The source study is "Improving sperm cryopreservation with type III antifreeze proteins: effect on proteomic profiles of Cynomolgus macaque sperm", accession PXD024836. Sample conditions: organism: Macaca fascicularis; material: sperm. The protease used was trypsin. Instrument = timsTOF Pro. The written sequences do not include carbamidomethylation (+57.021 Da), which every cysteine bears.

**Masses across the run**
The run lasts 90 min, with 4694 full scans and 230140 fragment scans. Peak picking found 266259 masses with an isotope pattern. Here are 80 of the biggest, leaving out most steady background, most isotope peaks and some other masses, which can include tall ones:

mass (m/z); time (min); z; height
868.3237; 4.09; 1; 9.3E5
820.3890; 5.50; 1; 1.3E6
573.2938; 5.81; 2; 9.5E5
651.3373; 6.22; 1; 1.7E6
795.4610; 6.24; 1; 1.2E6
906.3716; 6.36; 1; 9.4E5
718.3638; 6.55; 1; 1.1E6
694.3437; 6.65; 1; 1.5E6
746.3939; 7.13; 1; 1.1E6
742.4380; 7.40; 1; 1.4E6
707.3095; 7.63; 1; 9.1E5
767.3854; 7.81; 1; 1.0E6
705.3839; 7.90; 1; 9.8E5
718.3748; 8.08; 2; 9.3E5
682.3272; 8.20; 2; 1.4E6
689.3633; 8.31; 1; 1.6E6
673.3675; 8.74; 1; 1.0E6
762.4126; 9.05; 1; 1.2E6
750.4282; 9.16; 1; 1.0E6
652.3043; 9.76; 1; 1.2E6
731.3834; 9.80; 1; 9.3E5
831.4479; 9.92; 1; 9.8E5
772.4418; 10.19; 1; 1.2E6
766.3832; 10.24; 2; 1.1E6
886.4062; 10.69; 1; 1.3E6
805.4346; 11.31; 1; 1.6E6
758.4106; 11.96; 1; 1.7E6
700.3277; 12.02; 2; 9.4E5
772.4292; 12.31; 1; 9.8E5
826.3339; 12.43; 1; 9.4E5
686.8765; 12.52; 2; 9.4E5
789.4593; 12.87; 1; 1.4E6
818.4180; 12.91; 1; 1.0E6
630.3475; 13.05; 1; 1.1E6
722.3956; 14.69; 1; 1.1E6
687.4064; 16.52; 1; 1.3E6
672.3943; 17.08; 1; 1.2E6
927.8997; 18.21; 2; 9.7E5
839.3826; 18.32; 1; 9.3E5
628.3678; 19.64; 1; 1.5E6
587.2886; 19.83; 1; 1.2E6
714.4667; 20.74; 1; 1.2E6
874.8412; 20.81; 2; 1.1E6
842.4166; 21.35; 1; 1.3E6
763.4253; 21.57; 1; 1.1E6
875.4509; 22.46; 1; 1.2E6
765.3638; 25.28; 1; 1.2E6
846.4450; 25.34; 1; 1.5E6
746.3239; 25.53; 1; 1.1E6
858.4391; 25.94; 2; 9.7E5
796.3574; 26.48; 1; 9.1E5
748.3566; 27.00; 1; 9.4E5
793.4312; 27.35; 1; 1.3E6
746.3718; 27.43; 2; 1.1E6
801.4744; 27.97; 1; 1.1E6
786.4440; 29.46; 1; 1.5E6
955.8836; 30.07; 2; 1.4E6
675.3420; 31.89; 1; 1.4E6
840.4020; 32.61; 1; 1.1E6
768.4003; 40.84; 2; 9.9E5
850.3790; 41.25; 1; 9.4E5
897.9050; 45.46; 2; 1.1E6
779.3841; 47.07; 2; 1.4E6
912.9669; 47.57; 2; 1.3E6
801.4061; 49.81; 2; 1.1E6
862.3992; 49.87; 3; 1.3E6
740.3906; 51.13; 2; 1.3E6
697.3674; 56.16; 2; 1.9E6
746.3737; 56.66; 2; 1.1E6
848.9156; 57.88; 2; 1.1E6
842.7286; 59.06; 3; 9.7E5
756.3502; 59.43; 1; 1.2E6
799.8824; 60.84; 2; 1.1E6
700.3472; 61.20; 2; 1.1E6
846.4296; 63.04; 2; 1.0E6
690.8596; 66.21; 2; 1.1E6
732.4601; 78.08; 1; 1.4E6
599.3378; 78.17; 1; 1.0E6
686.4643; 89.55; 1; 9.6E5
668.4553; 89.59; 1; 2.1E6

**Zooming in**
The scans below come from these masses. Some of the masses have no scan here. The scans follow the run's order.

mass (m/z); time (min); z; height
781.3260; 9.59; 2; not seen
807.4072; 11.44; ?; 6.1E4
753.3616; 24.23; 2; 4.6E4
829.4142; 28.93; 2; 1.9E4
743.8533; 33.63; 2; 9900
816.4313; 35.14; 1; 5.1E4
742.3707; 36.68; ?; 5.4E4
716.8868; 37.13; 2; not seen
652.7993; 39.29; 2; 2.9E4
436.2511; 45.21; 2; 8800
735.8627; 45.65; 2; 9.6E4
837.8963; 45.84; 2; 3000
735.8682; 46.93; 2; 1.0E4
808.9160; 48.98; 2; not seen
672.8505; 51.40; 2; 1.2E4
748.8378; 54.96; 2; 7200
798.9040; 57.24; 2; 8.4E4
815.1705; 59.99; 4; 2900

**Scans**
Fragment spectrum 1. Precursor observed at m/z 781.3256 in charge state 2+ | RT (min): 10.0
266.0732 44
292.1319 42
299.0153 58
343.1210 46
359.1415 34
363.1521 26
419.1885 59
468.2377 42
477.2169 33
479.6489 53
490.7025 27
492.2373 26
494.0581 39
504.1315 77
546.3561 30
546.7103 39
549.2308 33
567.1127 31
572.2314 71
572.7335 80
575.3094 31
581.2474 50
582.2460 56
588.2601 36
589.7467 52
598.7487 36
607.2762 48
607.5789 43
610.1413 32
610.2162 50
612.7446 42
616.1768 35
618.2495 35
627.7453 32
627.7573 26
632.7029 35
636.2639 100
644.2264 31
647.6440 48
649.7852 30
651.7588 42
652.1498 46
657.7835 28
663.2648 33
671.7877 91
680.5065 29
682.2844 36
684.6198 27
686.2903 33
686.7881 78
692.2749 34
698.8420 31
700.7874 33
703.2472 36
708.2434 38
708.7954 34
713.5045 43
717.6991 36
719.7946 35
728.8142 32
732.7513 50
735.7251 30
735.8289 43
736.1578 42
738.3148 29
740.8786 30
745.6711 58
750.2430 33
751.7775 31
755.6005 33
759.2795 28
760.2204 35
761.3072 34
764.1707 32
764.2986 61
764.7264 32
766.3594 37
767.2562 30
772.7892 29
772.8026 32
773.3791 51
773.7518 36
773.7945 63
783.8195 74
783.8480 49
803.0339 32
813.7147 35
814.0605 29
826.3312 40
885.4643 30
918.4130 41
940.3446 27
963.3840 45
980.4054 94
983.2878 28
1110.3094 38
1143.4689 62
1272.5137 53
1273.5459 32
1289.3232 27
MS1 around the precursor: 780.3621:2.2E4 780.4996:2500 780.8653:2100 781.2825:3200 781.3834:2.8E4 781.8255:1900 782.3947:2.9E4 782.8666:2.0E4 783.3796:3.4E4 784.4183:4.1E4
Likeliest peptide: unassigned

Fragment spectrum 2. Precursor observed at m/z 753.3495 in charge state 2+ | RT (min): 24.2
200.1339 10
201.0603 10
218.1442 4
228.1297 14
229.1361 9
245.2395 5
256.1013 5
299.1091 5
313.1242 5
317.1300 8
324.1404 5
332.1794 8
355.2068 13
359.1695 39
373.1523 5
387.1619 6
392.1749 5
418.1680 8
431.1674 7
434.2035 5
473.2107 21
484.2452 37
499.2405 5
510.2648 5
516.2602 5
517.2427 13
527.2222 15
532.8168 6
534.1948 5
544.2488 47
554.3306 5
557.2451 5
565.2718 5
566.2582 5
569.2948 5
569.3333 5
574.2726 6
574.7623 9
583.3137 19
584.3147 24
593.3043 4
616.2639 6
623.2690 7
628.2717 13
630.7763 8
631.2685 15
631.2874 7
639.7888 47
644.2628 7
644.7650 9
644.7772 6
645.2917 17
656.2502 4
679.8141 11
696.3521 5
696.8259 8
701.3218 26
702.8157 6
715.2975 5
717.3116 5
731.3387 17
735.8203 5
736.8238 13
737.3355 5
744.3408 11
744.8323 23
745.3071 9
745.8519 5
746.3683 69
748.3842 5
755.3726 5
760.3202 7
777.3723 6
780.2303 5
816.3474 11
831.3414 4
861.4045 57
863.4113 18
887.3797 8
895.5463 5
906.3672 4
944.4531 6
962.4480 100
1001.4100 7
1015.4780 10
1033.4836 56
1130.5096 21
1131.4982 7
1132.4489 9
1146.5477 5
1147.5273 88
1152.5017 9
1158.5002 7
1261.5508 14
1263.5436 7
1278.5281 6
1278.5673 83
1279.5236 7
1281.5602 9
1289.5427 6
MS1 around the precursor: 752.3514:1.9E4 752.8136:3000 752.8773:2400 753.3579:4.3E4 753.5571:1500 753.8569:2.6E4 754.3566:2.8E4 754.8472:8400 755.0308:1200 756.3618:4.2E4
Likeliest peptide: NIMNATDYVEHAK
Match confidence: 99%
Assignments: 200.1339 (a2+); 218.1442 (y2+); 228.1297 (b2+); 355.2068 (y3+); 359.1695 (b3+); 392.1749 (internal YVE); 418.1680 (internal MNAT); 473.2107 (b4+); 484.2452 (y4+); 517.2427 (y9++); 527.2222 (b5-NH3+); 544.2488 (b5+); 565.2718 (y10-H2O++); 574.2726 (y10++); 583.3137 (y5+); 628.2717 (b6-NH3+); 630.7763 (y11-H2O++); 631.2685 (y11-NH3++); 639.7888 (y11++); 644.7772 (b11++); 645.2917 (b6+); 744.3408 (p-H2O++); 744.8323 (p-NH3++); 746.3683 (y6+); 760.3202 (b7+); 861.4045 (y7+); 906.3672 (b8-NH3+); 944.4531 (y8-H2O+); 962.4480 (y8+); 1015.4780 (y9-H2O+); 1033.4836 (y9+); 1130.5096 (y10-NH3+); 1147.5273 (y10+); 1261.5508 (y11-NH3+); 1278.5673 (y11+)

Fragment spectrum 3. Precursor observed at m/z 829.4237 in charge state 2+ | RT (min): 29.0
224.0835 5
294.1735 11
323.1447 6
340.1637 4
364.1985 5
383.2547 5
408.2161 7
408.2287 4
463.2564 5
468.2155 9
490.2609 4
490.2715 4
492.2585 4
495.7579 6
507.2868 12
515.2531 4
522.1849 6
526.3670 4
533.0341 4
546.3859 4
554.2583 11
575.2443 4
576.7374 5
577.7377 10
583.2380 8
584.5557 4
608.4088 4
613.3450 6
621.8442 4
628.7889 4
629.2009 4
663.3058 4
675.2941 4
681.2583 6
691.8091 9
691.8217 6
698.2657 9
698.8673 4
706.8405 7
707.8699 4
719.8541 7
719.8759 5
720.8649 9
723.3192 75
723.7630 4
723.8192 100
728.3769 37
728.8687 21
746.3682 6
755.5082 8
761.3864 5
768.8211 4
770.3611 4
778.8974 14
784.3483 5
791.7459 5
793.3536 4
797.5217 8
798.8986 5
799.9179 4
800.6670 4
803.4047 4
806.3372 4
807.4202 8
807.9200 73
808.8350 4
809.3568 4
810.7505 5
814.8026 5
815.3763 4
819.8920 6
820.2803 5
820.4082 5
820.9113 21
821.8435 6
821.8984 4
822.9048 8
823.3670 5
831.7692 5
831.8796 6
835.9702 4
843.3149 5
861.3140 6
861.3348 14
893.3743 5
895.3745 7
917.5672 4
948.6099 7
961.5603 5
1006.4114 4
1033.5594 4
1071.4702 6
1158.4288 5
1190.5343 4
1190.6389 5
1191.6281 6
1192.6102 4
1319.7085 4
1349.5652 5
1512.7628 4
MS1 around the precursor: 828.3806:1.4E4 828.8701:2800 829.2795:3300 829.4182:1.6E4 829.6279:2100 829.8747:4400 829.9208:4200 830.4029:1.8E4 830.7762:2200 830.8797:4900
Likeliest peptide: TTHQDDYPIKGLVK(+43.01)
Match confidence: 60%
Other candidates: TTHQDDYPIK(+43.01)GLVK [25%]
Assignments, taking the likeliest candidate: 340.1637 (b3+); 468.2155 (b4+); 583.2380 (b5+); 628.7889 (b11++); 681.2583 (b6-NH3+); 698.2657 (b6+); 719.8759 (y12-NH3++); 728.3769 (y12++); 778.8974 (y13++); 797.5217 (y7+); 820.4082 (p-H2O++); 820.9113 (p-NH3++); 843.3149 (b7-H2O+); 861.3348 (b7+); 1071.4702 (b9+); 1190.6389 (y10+)

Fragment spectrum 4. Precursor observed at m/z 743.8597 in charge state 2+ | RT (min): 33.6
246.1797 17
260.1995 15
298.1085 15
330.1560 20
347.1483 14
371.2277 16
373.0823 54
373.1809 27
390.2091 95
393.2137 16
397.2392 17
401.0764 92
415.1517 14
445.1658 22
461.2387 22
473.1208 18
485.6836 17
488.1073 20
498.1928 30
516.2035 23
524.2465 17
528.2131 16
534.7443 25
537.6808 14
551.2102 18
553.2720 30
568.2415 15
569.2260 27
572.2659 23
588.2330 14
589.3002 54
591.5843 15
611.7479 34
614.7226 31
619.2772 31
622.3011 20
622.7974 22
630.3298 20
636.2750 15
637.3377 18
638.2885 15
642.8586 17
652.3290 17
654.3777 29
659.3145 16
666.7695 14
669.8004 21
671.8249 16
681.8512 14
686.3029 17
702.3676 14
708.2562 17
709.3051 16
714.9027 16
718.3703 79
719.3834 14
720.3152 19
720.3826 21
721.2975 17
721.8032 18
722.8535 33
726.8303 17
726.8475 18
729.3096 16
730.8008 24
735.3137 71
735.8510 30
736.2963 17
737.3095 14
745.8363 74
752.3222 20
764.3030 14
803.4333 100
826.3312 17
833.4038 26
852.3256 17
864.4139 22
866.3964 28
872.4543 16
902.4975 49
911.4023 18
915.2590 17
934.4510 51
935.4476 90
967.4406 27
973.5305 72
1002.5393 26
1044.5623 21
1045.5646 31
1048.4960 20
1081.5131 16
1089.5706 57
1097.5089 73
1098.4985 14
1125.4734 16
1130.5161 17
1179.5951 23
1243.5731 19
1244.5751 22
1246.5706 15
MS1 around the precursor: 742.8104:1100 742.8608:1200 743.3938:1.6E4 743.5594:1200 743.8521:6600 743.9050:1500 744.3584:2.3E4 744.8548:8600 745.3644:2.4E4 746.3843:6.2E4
Likeliest peptide: AK(+43.01)FYTDPVEM(+15.99)VK
Match confidence: 90%
Assignments: 246.1797 (y2+); 373.1809 (b3-NH3+); 390.2091 (b3+); 393.2137 (y3+); 553.2720 (b4+); 622.7974 (y10++); 654.3777 (y6-CH4SO+); 718.3703 (y6+); 752.3222 (b6-NH3+); 833.4038 (y7+); 866.3964 (b7+); 934.4510 (y8+); 1097.5089 (y9+); 1244.5751 (y10+)

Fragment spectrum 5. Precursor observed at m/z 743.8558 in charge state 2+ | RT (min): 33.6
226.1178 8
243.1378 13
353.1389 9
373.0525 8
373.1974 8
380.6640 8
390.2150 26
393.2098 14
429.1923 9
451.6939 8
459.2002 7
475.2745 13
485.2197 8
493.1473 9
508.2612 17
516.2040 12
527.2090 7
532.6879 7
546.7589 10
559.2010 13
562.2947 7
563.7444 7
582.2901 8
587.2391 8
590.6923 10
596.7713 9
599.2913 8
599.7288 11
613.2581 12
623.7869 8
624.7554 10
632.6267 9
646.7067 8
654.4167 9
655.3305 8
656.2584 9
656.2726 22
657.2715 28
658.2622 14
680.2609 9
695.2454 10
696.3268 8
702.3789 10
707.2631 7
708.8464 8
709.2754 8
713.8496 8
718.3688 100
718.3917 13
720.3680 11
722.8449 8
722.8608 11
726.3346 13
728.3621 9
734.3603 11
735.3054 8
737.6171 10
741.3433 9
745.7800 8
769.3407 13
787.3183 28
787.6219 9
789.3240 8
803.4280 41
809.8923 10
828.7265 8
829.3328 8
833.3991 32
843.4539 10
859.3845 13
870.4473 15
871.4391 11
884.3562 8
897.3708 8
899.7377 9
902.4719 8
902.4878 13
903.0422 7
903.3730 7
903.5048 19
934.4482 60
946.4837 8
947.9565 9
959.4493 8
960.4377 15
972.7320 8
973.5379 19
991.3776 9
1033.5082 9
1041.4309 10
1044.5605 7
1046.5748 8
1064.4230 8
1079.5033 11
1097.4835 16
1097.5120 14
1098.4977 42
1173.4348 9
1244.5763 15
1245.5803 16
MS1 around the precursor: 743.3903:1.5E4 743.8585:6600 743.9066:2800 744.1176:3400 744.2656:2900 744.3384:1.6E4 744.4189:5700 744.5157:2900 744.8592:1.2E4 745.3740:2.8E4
The same precursor as scan 4 and at about the same time. Recurring here: that scan's b3+, y3+, y7+, y8+, y9+ and y10+.
Likeliest peptide: AK(+43.01)FYTDPVEM(+15.99)VK
Match confidence: 85%
Other candidates: (+43.01)-AKFYTDPVEM(+15.99)VK [5%]
Assignments, taking the likeliest candidate: 226.1178 (b2-NH3+); 390.2150 (b3+); 393.2098 (y3+); 718.3917 (y6+); 769.3407 (b6+); 833.3991 (y7+); 870.4473 (y8-CH4SO+); 934.4482 (y8+); 1033.5082 (y9-CH4SO+); 1079.5033 (y9-H2O+); 1097.5120 (y9+); 1244.5763 (y10+); 1245.5803 (y10+ isotope)

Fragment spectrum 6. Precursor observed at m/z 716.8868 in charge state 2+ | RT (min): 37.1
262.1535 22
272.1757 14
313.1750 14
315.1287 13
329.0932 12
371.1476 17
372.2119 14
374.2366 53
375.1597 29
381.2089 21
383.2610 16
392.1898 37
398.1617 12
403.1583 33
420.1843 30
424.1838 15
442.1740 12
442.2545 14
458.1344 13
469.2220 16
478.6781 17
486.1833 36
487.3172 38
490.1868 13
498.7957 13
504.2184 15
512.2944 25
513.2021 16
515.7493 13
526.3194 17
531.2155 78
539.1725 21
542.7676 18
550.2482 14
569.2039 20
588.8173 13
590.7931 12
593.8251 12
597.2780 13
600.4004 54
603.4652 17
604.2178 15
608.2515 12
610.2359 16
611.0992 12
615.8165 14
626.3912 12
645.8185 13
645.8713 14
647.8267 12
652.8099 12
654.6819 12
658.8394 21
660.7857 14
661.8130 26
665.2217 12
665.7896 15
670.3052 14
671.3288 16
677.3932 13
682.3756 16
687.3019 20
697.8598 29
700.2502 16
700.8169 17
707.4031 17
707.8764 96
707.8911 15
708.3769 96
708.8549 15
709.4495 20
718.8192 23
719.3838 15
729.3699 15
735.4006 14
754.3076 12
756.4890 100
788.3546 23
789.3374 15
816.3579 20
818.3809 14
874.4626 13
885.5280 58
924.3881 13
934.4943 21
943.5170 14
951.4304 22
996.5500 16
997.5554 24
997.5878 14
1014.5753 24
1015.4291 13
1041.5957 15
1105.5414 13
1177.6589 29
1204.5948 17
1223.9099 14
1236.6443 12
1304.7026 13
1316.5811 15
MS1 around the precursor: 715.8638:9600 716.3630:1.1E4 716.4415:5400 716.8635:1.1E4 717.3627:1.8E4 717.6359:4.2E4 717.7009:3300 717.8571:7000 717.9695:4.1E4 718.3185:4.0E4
Likeliest peptide: QGAYQEGVLLLNK
Match confidence: 99%
Assignments: 315.1287 (internal QEG); 374.2366 (y3+); 383.2610 (internal GVLL); 392.1898 (a4+); 403.1583 (b4-NH3+); 420.1843 (b4+); 487.3172 (y4+); 531.2155 (b5-NH3+); 600.4004 (y5+); 707.8764 (p-H2O++); 708.3769 (p-NH3++); 756.4890 (y7+); 885.5280 (y8+); 996.5500 (y9-NH3+); 1304.7026 (y12+)

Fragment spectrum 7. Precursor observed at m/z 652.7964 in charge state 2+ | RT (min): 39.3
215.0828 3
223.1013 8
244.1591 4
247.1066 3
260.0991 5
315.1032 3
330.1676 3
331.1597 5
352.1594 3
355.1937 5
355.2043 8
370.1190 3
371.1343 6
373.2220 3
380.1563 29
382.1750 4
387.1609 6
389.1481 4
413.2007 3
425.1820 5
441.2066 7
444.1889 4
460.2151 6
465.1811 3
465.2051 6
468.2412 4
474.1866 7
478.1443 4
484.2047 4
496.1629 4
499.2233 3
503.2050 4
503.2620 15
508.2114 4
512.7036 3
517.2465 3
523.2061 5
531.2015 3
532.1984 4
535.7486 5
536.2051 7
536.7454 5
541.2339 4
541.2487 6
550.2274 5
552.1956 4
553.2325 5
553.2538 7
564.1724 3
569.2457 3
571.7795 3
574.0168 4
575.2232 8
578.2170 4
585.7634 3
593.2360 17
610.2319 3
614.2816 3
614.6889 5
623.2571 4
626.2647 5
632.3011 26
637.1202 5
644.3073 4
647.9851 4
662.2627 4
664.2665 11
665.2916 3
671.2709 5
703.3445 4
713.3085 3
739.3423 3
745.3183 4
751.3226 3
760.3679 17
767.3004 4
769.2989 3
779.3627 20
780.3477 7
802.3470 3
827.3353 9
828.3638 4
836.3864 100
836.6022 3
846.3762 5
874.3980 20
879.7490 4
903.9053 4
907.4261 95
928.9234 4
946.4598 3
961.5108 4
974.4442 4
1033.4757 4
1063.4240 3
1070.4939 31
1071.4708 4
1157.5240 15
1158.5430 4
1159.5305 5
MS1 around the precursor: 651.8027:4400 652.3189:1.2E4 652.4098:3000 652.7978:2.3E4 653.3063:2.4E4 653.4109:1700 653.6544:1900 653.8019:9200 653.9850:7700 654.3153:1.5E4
Likeliest peptide: FSYAGFEMQPK
Match confidence: 99%
Assignments: 244.1591 (y2+); 355.1937 (y3-NH3+); 371.1343 (internal EMQ-H2O); 380.1563 (b3-H2O+); 389.1481 (internal EMQ); 503.2620 (y4+); 508.2114 (b5-H2O+); 535.7486 (y9++); 614.2816 (y5-H2O+); 632.3011 (y5+); 779.3627 (y6+); 802.3470 (b7+); 836.3864 (y7+); 907.4261 (y8+); 1070.4939 (y9+); 1157.5240 (y10+)

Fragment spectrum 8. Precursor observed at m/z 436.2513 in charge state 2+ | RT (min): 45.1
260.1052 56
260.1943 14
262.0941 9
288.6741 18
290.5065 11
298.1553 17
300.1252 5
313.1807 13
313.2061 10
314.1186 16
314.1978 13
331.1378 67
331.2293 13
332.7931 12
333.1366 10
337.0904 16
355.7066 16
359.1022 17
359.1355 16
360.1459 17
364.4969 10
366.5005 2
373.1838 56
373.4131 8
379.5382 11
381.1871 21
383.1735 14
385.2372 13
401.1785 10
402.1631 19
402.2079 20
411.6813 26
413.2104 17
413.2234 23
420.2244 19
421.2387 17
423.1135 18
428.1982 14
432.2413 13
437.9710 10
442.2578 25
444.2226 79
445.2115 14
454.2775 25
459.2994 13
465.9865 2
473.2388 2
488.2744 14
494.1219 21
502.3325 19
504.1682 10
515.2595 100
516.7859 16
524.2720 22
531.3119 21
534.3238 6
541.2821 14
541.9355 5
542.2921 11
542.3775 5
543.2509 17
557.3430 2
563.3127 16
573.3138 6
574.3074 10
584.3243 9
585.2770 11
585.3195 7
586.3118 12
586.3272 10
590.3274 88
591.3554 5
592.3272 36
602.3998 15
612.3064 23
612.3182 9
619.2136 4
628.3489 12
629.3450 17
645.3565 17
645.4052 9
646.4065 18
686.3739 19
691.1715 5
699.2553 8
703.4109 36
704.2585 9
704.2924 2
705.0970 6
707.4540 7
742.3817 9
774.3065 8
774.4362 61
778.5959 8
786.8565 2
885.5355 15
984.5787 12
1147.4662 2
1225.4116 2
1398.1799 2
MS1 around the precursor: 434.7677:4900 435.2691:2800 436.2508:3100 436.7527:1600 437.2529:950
Likeliest peptide: PAIMQALK
Match confidence: 65%
Assignments: 260.1943 (y2+); 331.2293 (y3+); 413.2234 (b4+); 442.2578 (y4-NH3+); 459.2994 (y4+); 541.2821 (b5+); 573.3138 (y5-NH3+); 584.3243 (a6+); 590.3274 (y5+); 612.3182 (b6+); 703.4109 (y6+)

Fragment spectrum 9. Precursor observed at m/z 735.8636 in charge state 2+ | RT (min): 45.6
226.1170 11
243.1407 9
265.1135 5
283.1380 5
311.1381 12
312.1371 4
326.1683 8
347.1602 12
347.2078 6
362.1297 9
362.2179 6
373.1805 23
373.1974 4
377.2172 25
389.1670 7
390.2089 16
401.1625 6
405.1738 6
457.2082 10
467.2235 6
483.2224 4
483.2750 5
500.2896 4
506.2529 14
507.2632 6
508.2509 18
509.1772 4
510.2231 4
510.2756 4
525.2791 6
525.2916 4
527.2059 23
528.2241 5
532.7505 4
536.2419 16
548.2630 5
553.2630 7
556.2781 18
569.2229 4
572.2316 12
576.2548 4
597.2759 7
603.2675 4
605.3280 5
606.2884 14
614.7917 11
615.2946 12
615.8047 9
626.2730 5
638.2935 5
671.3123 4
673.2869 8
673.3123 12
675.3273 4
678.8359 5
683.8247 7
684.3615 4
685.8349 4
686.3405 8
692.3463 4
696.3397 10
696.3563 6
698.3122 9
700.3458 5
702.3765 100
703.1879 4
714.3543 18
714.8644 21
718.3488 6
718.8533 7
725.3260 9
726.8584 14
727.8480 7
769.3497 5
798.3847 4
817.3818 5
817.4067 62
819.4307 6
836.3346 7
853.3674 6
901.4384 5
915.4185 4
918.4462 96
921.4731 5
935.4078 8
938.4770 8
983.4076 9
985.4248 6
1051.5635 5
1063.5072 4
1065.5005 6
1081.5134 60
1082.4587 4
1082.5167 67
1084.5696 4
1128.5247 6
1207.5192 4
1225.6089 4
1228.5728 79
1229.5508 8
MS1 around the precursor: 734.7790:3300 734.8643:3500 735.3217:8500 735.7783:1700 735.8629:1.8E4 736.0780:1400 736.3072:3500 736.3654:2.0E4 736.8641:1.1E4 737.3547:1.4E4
Compared with scan 5, this peptide measures about 15.98 Da lighter. Shared peaks include scan 5's b3+ and b6+. Moved by the same mass: that scan's y3+ to 377.2172, y7+ to 817.4067, y8+ to 918.4462, y9+ to 1081.5134, y10+ to 1228.5728.
Likeliest peptide: AK(+43.01)FYTDPVEMVK
Match confidence: 90%
Assignments: 226.1170 (b2-NH3+); 243.1407 (b2+); 265.1135 (internal YT); 311.1381 (internal FY); 326.1683 (internal PVE); 362.2179 (a3+); 373.1805 (b3-NH3+); 377.2172 (y3+); 390.2089 (b3+); 457.2082 (internal PVEM); 506.2529 (y4+); 525.2791 (a4+); 527.2059 (internal FYTD); 532.7505 (y9-NH3++); 536.2419 (b4-NH3+); 553.2630 (b4+); 605.3280 (y5+); 606.2884 (y10-NH3++); 614.7917 (y10++); 615.2946 (y10++ isotope); 684.3615 (y6-H2O+); 700.3458 (y11++); 702.3765 (y6+); 726.8584 (p-H2O++); 769.3497 (b6+); 817.4067 (y7+); 901.4384 (y8-NH3+); 918.4462 (y8+); 1063.5072 (y9-H2O+); 1081.5134 (y9+); 1082.5167 (y9+ isotope); 1207.5192 (b10-H2O+); 1228.5728 (y10+)

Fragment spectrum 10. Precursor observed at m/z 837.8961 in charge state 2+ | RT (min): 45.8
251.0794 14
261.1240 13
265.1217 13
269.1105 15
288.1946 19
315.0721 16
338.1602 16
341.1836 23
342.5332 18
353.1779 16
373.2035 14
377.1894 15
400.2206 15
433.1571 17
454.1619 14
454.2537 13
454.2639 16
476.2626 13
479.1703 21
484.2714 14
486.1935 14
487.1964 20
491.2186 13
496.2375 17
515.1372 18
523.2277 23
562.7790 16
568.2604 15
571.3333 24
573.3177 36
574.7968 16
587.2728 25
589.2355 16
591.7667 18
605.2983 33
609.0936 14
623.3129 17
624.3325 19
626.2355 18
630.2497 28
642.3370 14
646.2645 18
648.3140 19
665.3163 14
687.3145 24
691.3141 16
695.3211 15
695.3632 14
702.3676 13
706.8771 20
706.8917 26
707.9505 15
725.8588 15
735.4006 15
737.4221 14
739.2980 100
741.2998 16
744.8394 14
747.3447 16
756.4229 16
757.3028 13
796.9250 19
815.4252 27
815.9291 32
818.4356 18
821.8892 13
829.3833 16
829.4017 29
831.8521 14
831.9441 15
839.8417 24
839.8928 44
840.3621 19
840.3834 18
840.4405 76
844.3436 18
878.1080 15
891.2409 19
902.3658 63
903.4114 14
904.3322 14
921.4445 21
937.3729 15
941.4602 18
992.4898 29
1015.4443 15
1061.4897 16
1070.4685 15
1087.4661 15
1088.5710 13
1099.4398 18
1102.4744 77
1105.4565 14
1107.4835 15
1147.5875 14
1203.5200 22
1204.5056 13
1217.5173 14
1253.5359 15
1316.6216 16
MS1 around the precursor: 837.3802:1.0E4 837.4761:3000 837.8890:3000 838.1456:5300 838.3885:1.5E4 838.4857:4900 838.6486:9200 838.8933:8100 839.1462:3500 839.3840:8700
Likeliest peptide: SAISLTSLYTDSCTR
Match confidence: 99%
Assignments: 341.1836 (b4-H2O+); 454.2639 (b5-H2O+); 523.2277 (y4+); 573.3177 (b6+); 642.3370 (b7-H2O+); 739.2980 (y6+); 829.3833 (p-NH3++); 902.3658 (y7+); 1015.4443 (y8+); 1102.4744 (y9+); 1203.5200 (y10+); 1316.6216 (y11+)

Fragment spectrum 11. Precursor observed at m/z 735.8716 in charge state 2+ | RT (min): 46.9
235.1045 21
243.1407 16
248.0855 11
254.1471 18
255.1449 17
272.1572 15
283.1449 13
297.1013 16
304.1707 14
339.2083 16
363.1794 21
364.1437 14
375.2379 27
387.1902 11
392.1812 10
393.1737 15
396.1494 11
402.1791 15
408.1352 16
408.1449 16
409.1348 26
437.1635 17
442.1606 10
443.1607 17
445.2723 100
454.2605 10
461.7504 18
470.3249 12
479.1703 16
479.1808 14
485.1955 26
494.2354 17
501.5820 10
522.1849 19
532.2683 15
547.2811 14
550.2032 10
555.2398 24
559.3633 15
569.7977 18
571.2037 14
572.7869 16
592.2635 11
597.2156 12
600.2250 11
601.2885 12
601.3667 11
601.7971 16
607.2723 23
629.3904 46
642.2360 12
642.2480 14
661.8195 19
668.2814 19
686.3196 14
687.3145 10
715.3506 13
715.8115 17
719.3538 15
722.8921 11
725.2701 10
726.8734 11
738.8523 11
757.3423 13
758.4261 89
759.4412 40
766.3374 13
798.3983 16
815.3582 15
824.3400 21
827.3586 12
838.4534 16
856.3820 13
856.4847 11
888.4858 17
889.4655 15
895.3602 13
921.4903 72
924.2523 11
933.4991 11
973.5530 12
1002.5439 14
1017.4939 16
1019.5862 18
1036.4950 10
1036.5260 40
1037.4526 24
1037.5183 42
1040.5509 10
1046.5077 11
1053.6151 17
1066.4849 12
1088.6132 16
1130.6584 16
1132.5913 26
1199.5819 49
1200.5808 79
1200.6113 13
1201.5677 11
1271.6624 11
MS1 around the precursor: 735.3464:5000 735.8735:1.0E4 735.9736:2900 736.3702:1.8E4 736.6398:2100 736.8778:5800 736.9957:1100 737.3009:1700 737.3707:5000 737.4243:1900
Likeliest peptide: GTIYDYEAIALNK
Match confidence: 99%
Assignments: 243.1407 (y2-H2O+); 254.1471 (b3-H2O+); 272.1572 (b3+); 364.1437 (internal YEA); 408.1352 (internal DYE); 445.2723 (y4+); 479.1703 (internal DYEA); 555.2398 (internal IYDY); 629.3904 (y6+); 758.4261 (y7+); 824.3400 (b7-H2O+); 921.4903 (y8+); 1036.5260 (y9+); 1199.5819 (y10+)

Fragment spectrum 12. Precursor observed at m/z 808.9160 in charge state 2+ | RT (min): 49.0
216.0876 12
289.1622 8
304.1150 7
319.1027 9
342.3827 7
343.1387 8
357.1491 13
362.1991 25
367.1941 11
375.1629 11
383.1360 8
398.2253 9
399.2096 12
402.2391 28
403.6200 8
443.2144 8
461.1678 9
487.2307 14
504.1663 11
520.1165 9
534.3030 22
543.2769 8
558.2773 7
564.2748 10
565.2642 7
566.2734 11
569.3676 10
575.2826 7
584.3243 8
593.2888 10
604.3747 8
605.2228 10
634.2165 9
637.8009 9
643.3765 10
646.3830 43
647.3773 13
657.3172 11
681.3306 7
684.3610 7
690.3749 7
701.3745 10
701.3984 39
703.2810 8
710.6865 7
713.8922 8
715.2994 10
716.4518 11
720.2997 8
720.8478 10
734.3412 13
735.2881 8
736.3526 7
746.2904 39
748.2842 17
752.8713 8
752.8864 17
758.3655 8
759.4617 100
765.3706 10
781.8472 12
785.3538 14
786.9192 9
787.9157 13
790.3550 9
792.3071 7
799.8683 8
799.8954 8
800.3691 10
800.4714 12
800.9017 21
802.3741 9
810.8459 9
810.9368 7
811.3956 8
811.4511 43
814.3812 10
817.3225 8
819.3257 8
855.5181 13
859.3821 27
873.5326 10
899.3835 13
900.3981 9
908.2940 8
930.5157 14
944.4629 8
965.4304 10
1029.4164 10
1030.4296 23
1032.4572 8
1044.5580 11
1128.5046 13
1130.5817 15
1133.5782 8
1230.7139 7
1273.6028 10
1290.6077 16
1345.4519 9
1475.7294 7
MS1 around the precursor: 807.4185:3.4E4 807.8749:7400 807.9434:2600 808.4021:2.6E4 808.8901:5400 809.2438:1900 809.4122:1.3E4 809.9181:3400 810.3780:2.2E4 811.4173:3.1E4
Likeliest peptide: AALACSNEVWILNR
Match confidence: 90%
Assignments: 289.1622 (y2+); 402.2391 (y3+); 487.2307 (b5+); 681.3306 (y11++); 701.3984 (y5+); 799.8954 (p-H2O++); 800.4714 (y6+); 899.3835 (b9-NH3+); 1130.5817 (y9+); 1273.6028 (y10-NH3+); 1290.6077 (y10+)

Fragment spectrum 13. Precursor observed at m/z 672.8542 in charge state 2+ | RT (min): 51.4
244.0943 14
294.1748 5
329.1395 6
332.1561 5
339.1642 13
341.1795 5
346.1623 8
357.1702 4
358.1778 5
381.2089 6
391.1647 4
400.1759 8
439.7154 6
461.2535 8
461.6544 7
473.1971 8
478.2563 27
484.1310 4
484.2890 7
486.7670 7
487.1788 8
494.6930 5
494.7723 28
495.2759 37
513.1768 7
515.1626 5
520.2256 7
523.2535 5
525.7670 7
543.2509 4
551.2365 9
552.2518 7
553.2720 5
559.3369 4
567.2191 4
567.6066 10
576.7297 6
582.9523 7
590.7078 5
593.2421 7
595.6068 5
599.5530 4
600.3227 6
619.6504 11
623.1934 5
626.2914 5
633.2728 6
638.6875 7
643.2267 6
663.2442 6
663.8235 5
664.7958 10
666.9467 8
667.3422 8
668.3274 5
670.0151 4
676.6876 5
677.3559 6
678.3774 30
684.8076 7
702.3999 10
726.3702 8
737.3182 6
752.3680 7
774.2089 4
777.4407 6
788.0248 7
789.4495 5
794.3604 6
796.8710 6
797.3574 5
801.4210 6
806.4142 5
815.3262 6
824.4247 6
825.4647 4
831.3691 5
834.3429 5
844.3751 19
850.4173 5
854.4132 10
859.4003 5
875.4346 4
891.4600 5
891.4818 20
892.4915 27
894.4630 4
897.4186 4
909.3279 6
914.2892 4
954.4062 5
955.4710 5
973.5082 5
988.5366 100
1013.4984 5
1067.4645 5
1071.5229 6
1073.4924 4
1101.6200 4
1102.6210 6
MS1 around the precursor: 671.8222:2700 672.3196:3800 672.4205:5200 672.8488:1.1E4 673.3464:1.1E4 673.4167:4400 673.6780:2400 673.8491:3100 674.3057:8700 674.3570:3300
Likeliest peptide: ENLPNVSLPSFK
Match confidence: 99%
Assignments: 244.0943 (b2+); 294.1748 (y2+); 332.1561 (internal PSF); 339.1642 (b3-H2O+); 357.1702 (b3+); 381.2089 (y3+); 478.2563 (y4+); 494.7723 (y9++); 551.2365 (b5-NH3+); 667.3422 (b6+); 678.3774 (y6+); 777.4407 (y7+); 850.4173 (b8-NH3+); 891.4818 (y8+); 988.5366 (y9+); 1101.6200 (y10+); 1102.6210 (y10+ isotope)

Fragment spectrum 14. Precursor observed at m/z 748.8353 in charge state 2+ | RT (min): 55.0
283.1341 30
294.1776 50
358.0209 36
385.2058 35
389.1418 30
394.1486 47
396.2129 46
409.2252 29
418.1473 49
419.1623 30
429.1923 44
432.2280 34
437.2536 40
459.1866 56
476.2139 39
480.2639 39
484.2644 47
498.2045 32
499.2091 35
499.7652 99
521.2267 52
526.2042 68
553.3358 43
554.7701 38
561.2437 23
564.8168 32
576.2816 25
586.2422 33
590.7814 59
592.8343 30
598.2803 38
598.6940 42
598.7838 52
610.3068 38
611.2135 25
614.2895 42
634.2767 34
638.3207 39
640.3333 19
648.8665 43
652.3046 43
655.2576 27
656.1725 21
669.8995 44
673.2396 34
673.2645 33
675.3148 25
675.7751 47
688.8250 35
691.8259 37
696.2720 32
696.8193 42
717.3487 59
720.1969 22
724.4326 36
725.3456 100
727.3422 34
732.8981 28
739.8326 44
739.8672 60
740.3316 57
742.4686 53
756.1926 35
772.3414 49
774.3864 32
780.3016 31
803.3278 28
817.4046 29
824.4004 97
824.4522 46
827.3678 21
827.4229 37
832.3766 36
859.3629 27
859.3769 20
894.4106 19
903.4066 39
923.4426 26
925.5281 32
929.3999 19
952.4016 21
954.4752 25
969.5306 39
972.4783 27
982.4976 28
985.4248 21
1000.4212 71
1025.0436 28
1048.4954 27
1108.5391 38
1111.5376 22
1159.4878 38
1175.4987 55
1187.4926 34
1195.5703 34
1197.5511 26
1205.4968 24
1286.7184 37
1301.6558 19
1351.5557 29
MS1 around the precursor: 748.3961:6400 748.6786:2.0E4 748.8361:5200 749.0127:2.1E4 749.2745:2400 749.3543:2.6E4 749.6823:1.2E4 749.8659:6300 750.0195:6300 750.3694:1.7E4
Likeliest peptide: DWSHFVSSAGEFK
Match confidence: 99%
Assignments: 294.1776 (y2+); 389.1418 (b3+); 498.2045 (a4+); 526.2042 (b4+); 554.7701 (y10++); 598.2803 (y11++); 598.7838 (y11++ isotope); 638.3207 (y6+); 655.2576 (b5-H2O+); 673.2645 (b5+); 725.3456 (y7+); 739.8326 (p-H2O++); 740.3316 (p-NH3++); 772.3414 (b6+); 824.4004 (y8+); 859.3769 (b7+); 954.4752 (y9-NH3+); 1108.5391 (y10+); 1195.5703 (y11+)

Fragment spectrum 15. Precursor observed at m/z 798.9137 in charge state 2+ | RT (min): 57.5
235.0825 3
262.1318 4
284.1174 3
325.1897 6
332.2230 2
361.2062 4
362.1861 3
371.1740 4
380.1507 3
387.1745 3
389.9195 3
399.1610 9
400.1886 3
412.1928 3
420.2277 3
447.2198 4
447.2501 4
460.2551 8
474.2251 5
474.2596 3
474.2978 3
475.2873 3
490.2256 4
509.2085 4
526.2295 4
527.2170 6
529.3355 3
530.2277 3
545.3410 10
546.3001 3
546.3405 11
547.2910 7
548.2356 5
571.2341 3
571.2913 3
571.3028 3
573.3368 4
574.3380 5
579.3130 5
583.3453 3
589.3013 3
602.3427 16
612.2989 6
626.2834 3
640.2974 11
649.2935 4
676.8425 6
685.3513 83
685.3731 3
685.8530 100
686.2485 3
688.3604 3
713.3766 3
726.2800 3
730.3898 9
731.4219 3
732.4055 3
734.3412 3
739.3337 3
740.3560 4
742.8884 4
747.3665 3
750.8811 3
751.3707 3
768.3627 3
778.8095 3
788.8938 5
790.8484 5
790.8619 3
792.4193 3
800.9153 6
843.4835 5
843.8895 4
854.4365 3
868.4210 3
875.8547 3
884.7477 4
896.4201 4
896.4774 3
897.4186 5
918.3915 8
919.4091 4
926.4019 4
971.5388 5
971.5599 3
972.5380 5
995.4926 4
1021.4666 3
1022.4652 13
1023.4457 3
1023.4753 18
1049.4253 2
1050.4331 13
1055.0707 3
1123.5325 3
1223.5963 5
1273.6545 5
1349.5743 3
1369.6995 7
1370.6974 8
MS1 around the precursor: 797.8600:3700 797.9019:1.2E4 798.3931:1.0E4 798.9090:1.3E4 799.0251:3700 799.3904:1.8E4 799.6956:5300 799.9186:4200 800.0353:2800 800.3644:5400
Likeliest peptide: NLPDWQLQQLVDK
Match confidence: 99%
Assignments: 325.1897 (b3+); 361.2062 (y3+); 399.1610 (internal PDW); 474.2978 (y4+); 527.2170 (internal PDWQ); 579.3130 (y9++); 602.3427 (y5+); 626.2834 (b5+); 676.8425 (y11-NH3++); 685.3513 (y11++); 685.8530 (y11++ isotope); 713.3766 (y6-NH3+); 730.3898 (y6+); 768.3627 (internal PDWQLQ); 843.4835 (y7+); 971.5599 (y8+); 995.4926 (b8+); 1123.5325 (b9+); 1369.6995 (y11+); 1370.6974 (y11+ isotope)

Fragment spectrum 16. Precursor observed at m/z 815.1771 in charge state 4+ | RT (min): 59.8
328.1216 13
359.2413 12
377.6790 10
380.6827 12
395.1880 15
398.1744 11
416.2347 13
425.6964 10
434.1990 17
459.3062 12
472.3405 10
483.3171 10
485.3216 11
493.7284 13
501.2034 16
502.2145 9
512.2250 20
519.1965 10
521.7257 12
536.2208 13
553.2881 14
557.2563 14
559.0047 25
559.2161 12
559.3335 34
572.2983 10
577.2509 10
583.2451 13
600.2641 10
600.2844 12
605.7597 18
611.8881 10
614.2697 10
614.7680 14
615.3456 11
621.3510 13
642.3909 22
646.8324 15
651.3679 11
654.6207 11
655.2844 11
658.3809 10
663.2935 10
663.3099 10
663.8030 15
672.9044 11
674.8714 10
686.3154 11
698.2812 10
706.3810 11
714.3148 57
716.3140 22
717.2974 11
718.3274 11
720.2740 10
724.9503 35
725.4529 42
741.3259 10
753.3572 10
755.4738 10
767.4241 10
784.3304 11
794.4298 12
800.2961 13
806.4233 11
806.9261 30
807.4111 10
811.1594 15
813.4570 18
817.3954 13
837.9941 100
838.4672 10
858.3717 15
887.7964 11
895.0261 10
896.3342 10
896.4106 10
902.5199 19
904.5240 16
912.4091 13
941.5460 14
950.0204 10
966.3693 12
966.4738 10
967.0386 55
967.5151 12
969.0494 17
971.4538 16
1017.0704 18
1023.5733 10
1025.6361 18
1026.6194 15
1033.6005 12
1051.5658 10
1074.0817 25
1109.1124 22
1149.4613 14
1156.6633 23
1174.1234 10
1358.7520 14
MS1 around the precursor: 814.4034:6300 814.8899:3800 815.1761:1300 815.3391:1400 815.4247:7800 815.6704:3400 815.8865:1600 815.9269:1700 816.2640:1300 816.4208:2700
Likeliest peptide: KPDCVNPTEANVEEPEPALLIKPEDIVLK
Match confidence: 90%
Assignments: 395.1880 (internal PEPA); 472.3405 (y4+); 501.2034 (b4+); 512.2250 (b9-H2O++); 559.0047 (y15+++); 583.2451 (b5-NH3+); 600.2844 (b5+); 621.3510 (internal PEPALL); 663.3099 (b12++); 714.3148 (b6+); 724.9503 (y13++); 725.4529 (y13++ isotope); 813.4570 (y7+); 837.9941 (y15++); 896.4106 (b16-H2O++); 902.5199 (y16++); 912.4091 (b8+); 941.5460 (y8+); 967.0386 (y17++); 1109.1124 (y20++)

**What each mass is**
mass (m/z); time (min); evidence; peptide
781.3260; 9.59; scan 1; unassigned
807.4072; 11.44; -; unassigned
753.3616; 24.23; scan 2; NIMNATDYVEHAK
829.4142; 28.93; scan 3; TTHQDDYPIKGLVK(+43.01) (site uncertain)
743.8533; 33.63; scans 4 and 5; AK(+43.01)FYTDPVEM(+15.99)VK
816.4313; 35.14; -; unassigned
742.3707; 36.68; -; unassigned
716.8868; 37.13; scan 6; QGAYQEGVLLLNK
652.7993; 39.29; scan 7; FSYAGFEMQPK
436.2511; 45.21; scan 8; PAIMQALK (uncertain)
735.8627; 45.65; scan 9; AK(+43.01)FYTDPVEMVK
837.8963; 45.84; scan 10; SAISLTSLYTDSCTR
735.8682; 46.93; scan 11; GTIYDYEAIALNK
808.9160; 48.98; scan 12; AALACSNEVWILNR
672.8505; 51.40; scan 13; ENLPNVSLPSFK
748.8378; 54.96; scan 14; DWSHFVSSAGEFK
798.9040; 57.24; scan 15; NLPDWQLQQLVDK
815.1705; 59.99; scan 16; KPDCVNPTEANVEEPEPALLIKPEDIVLK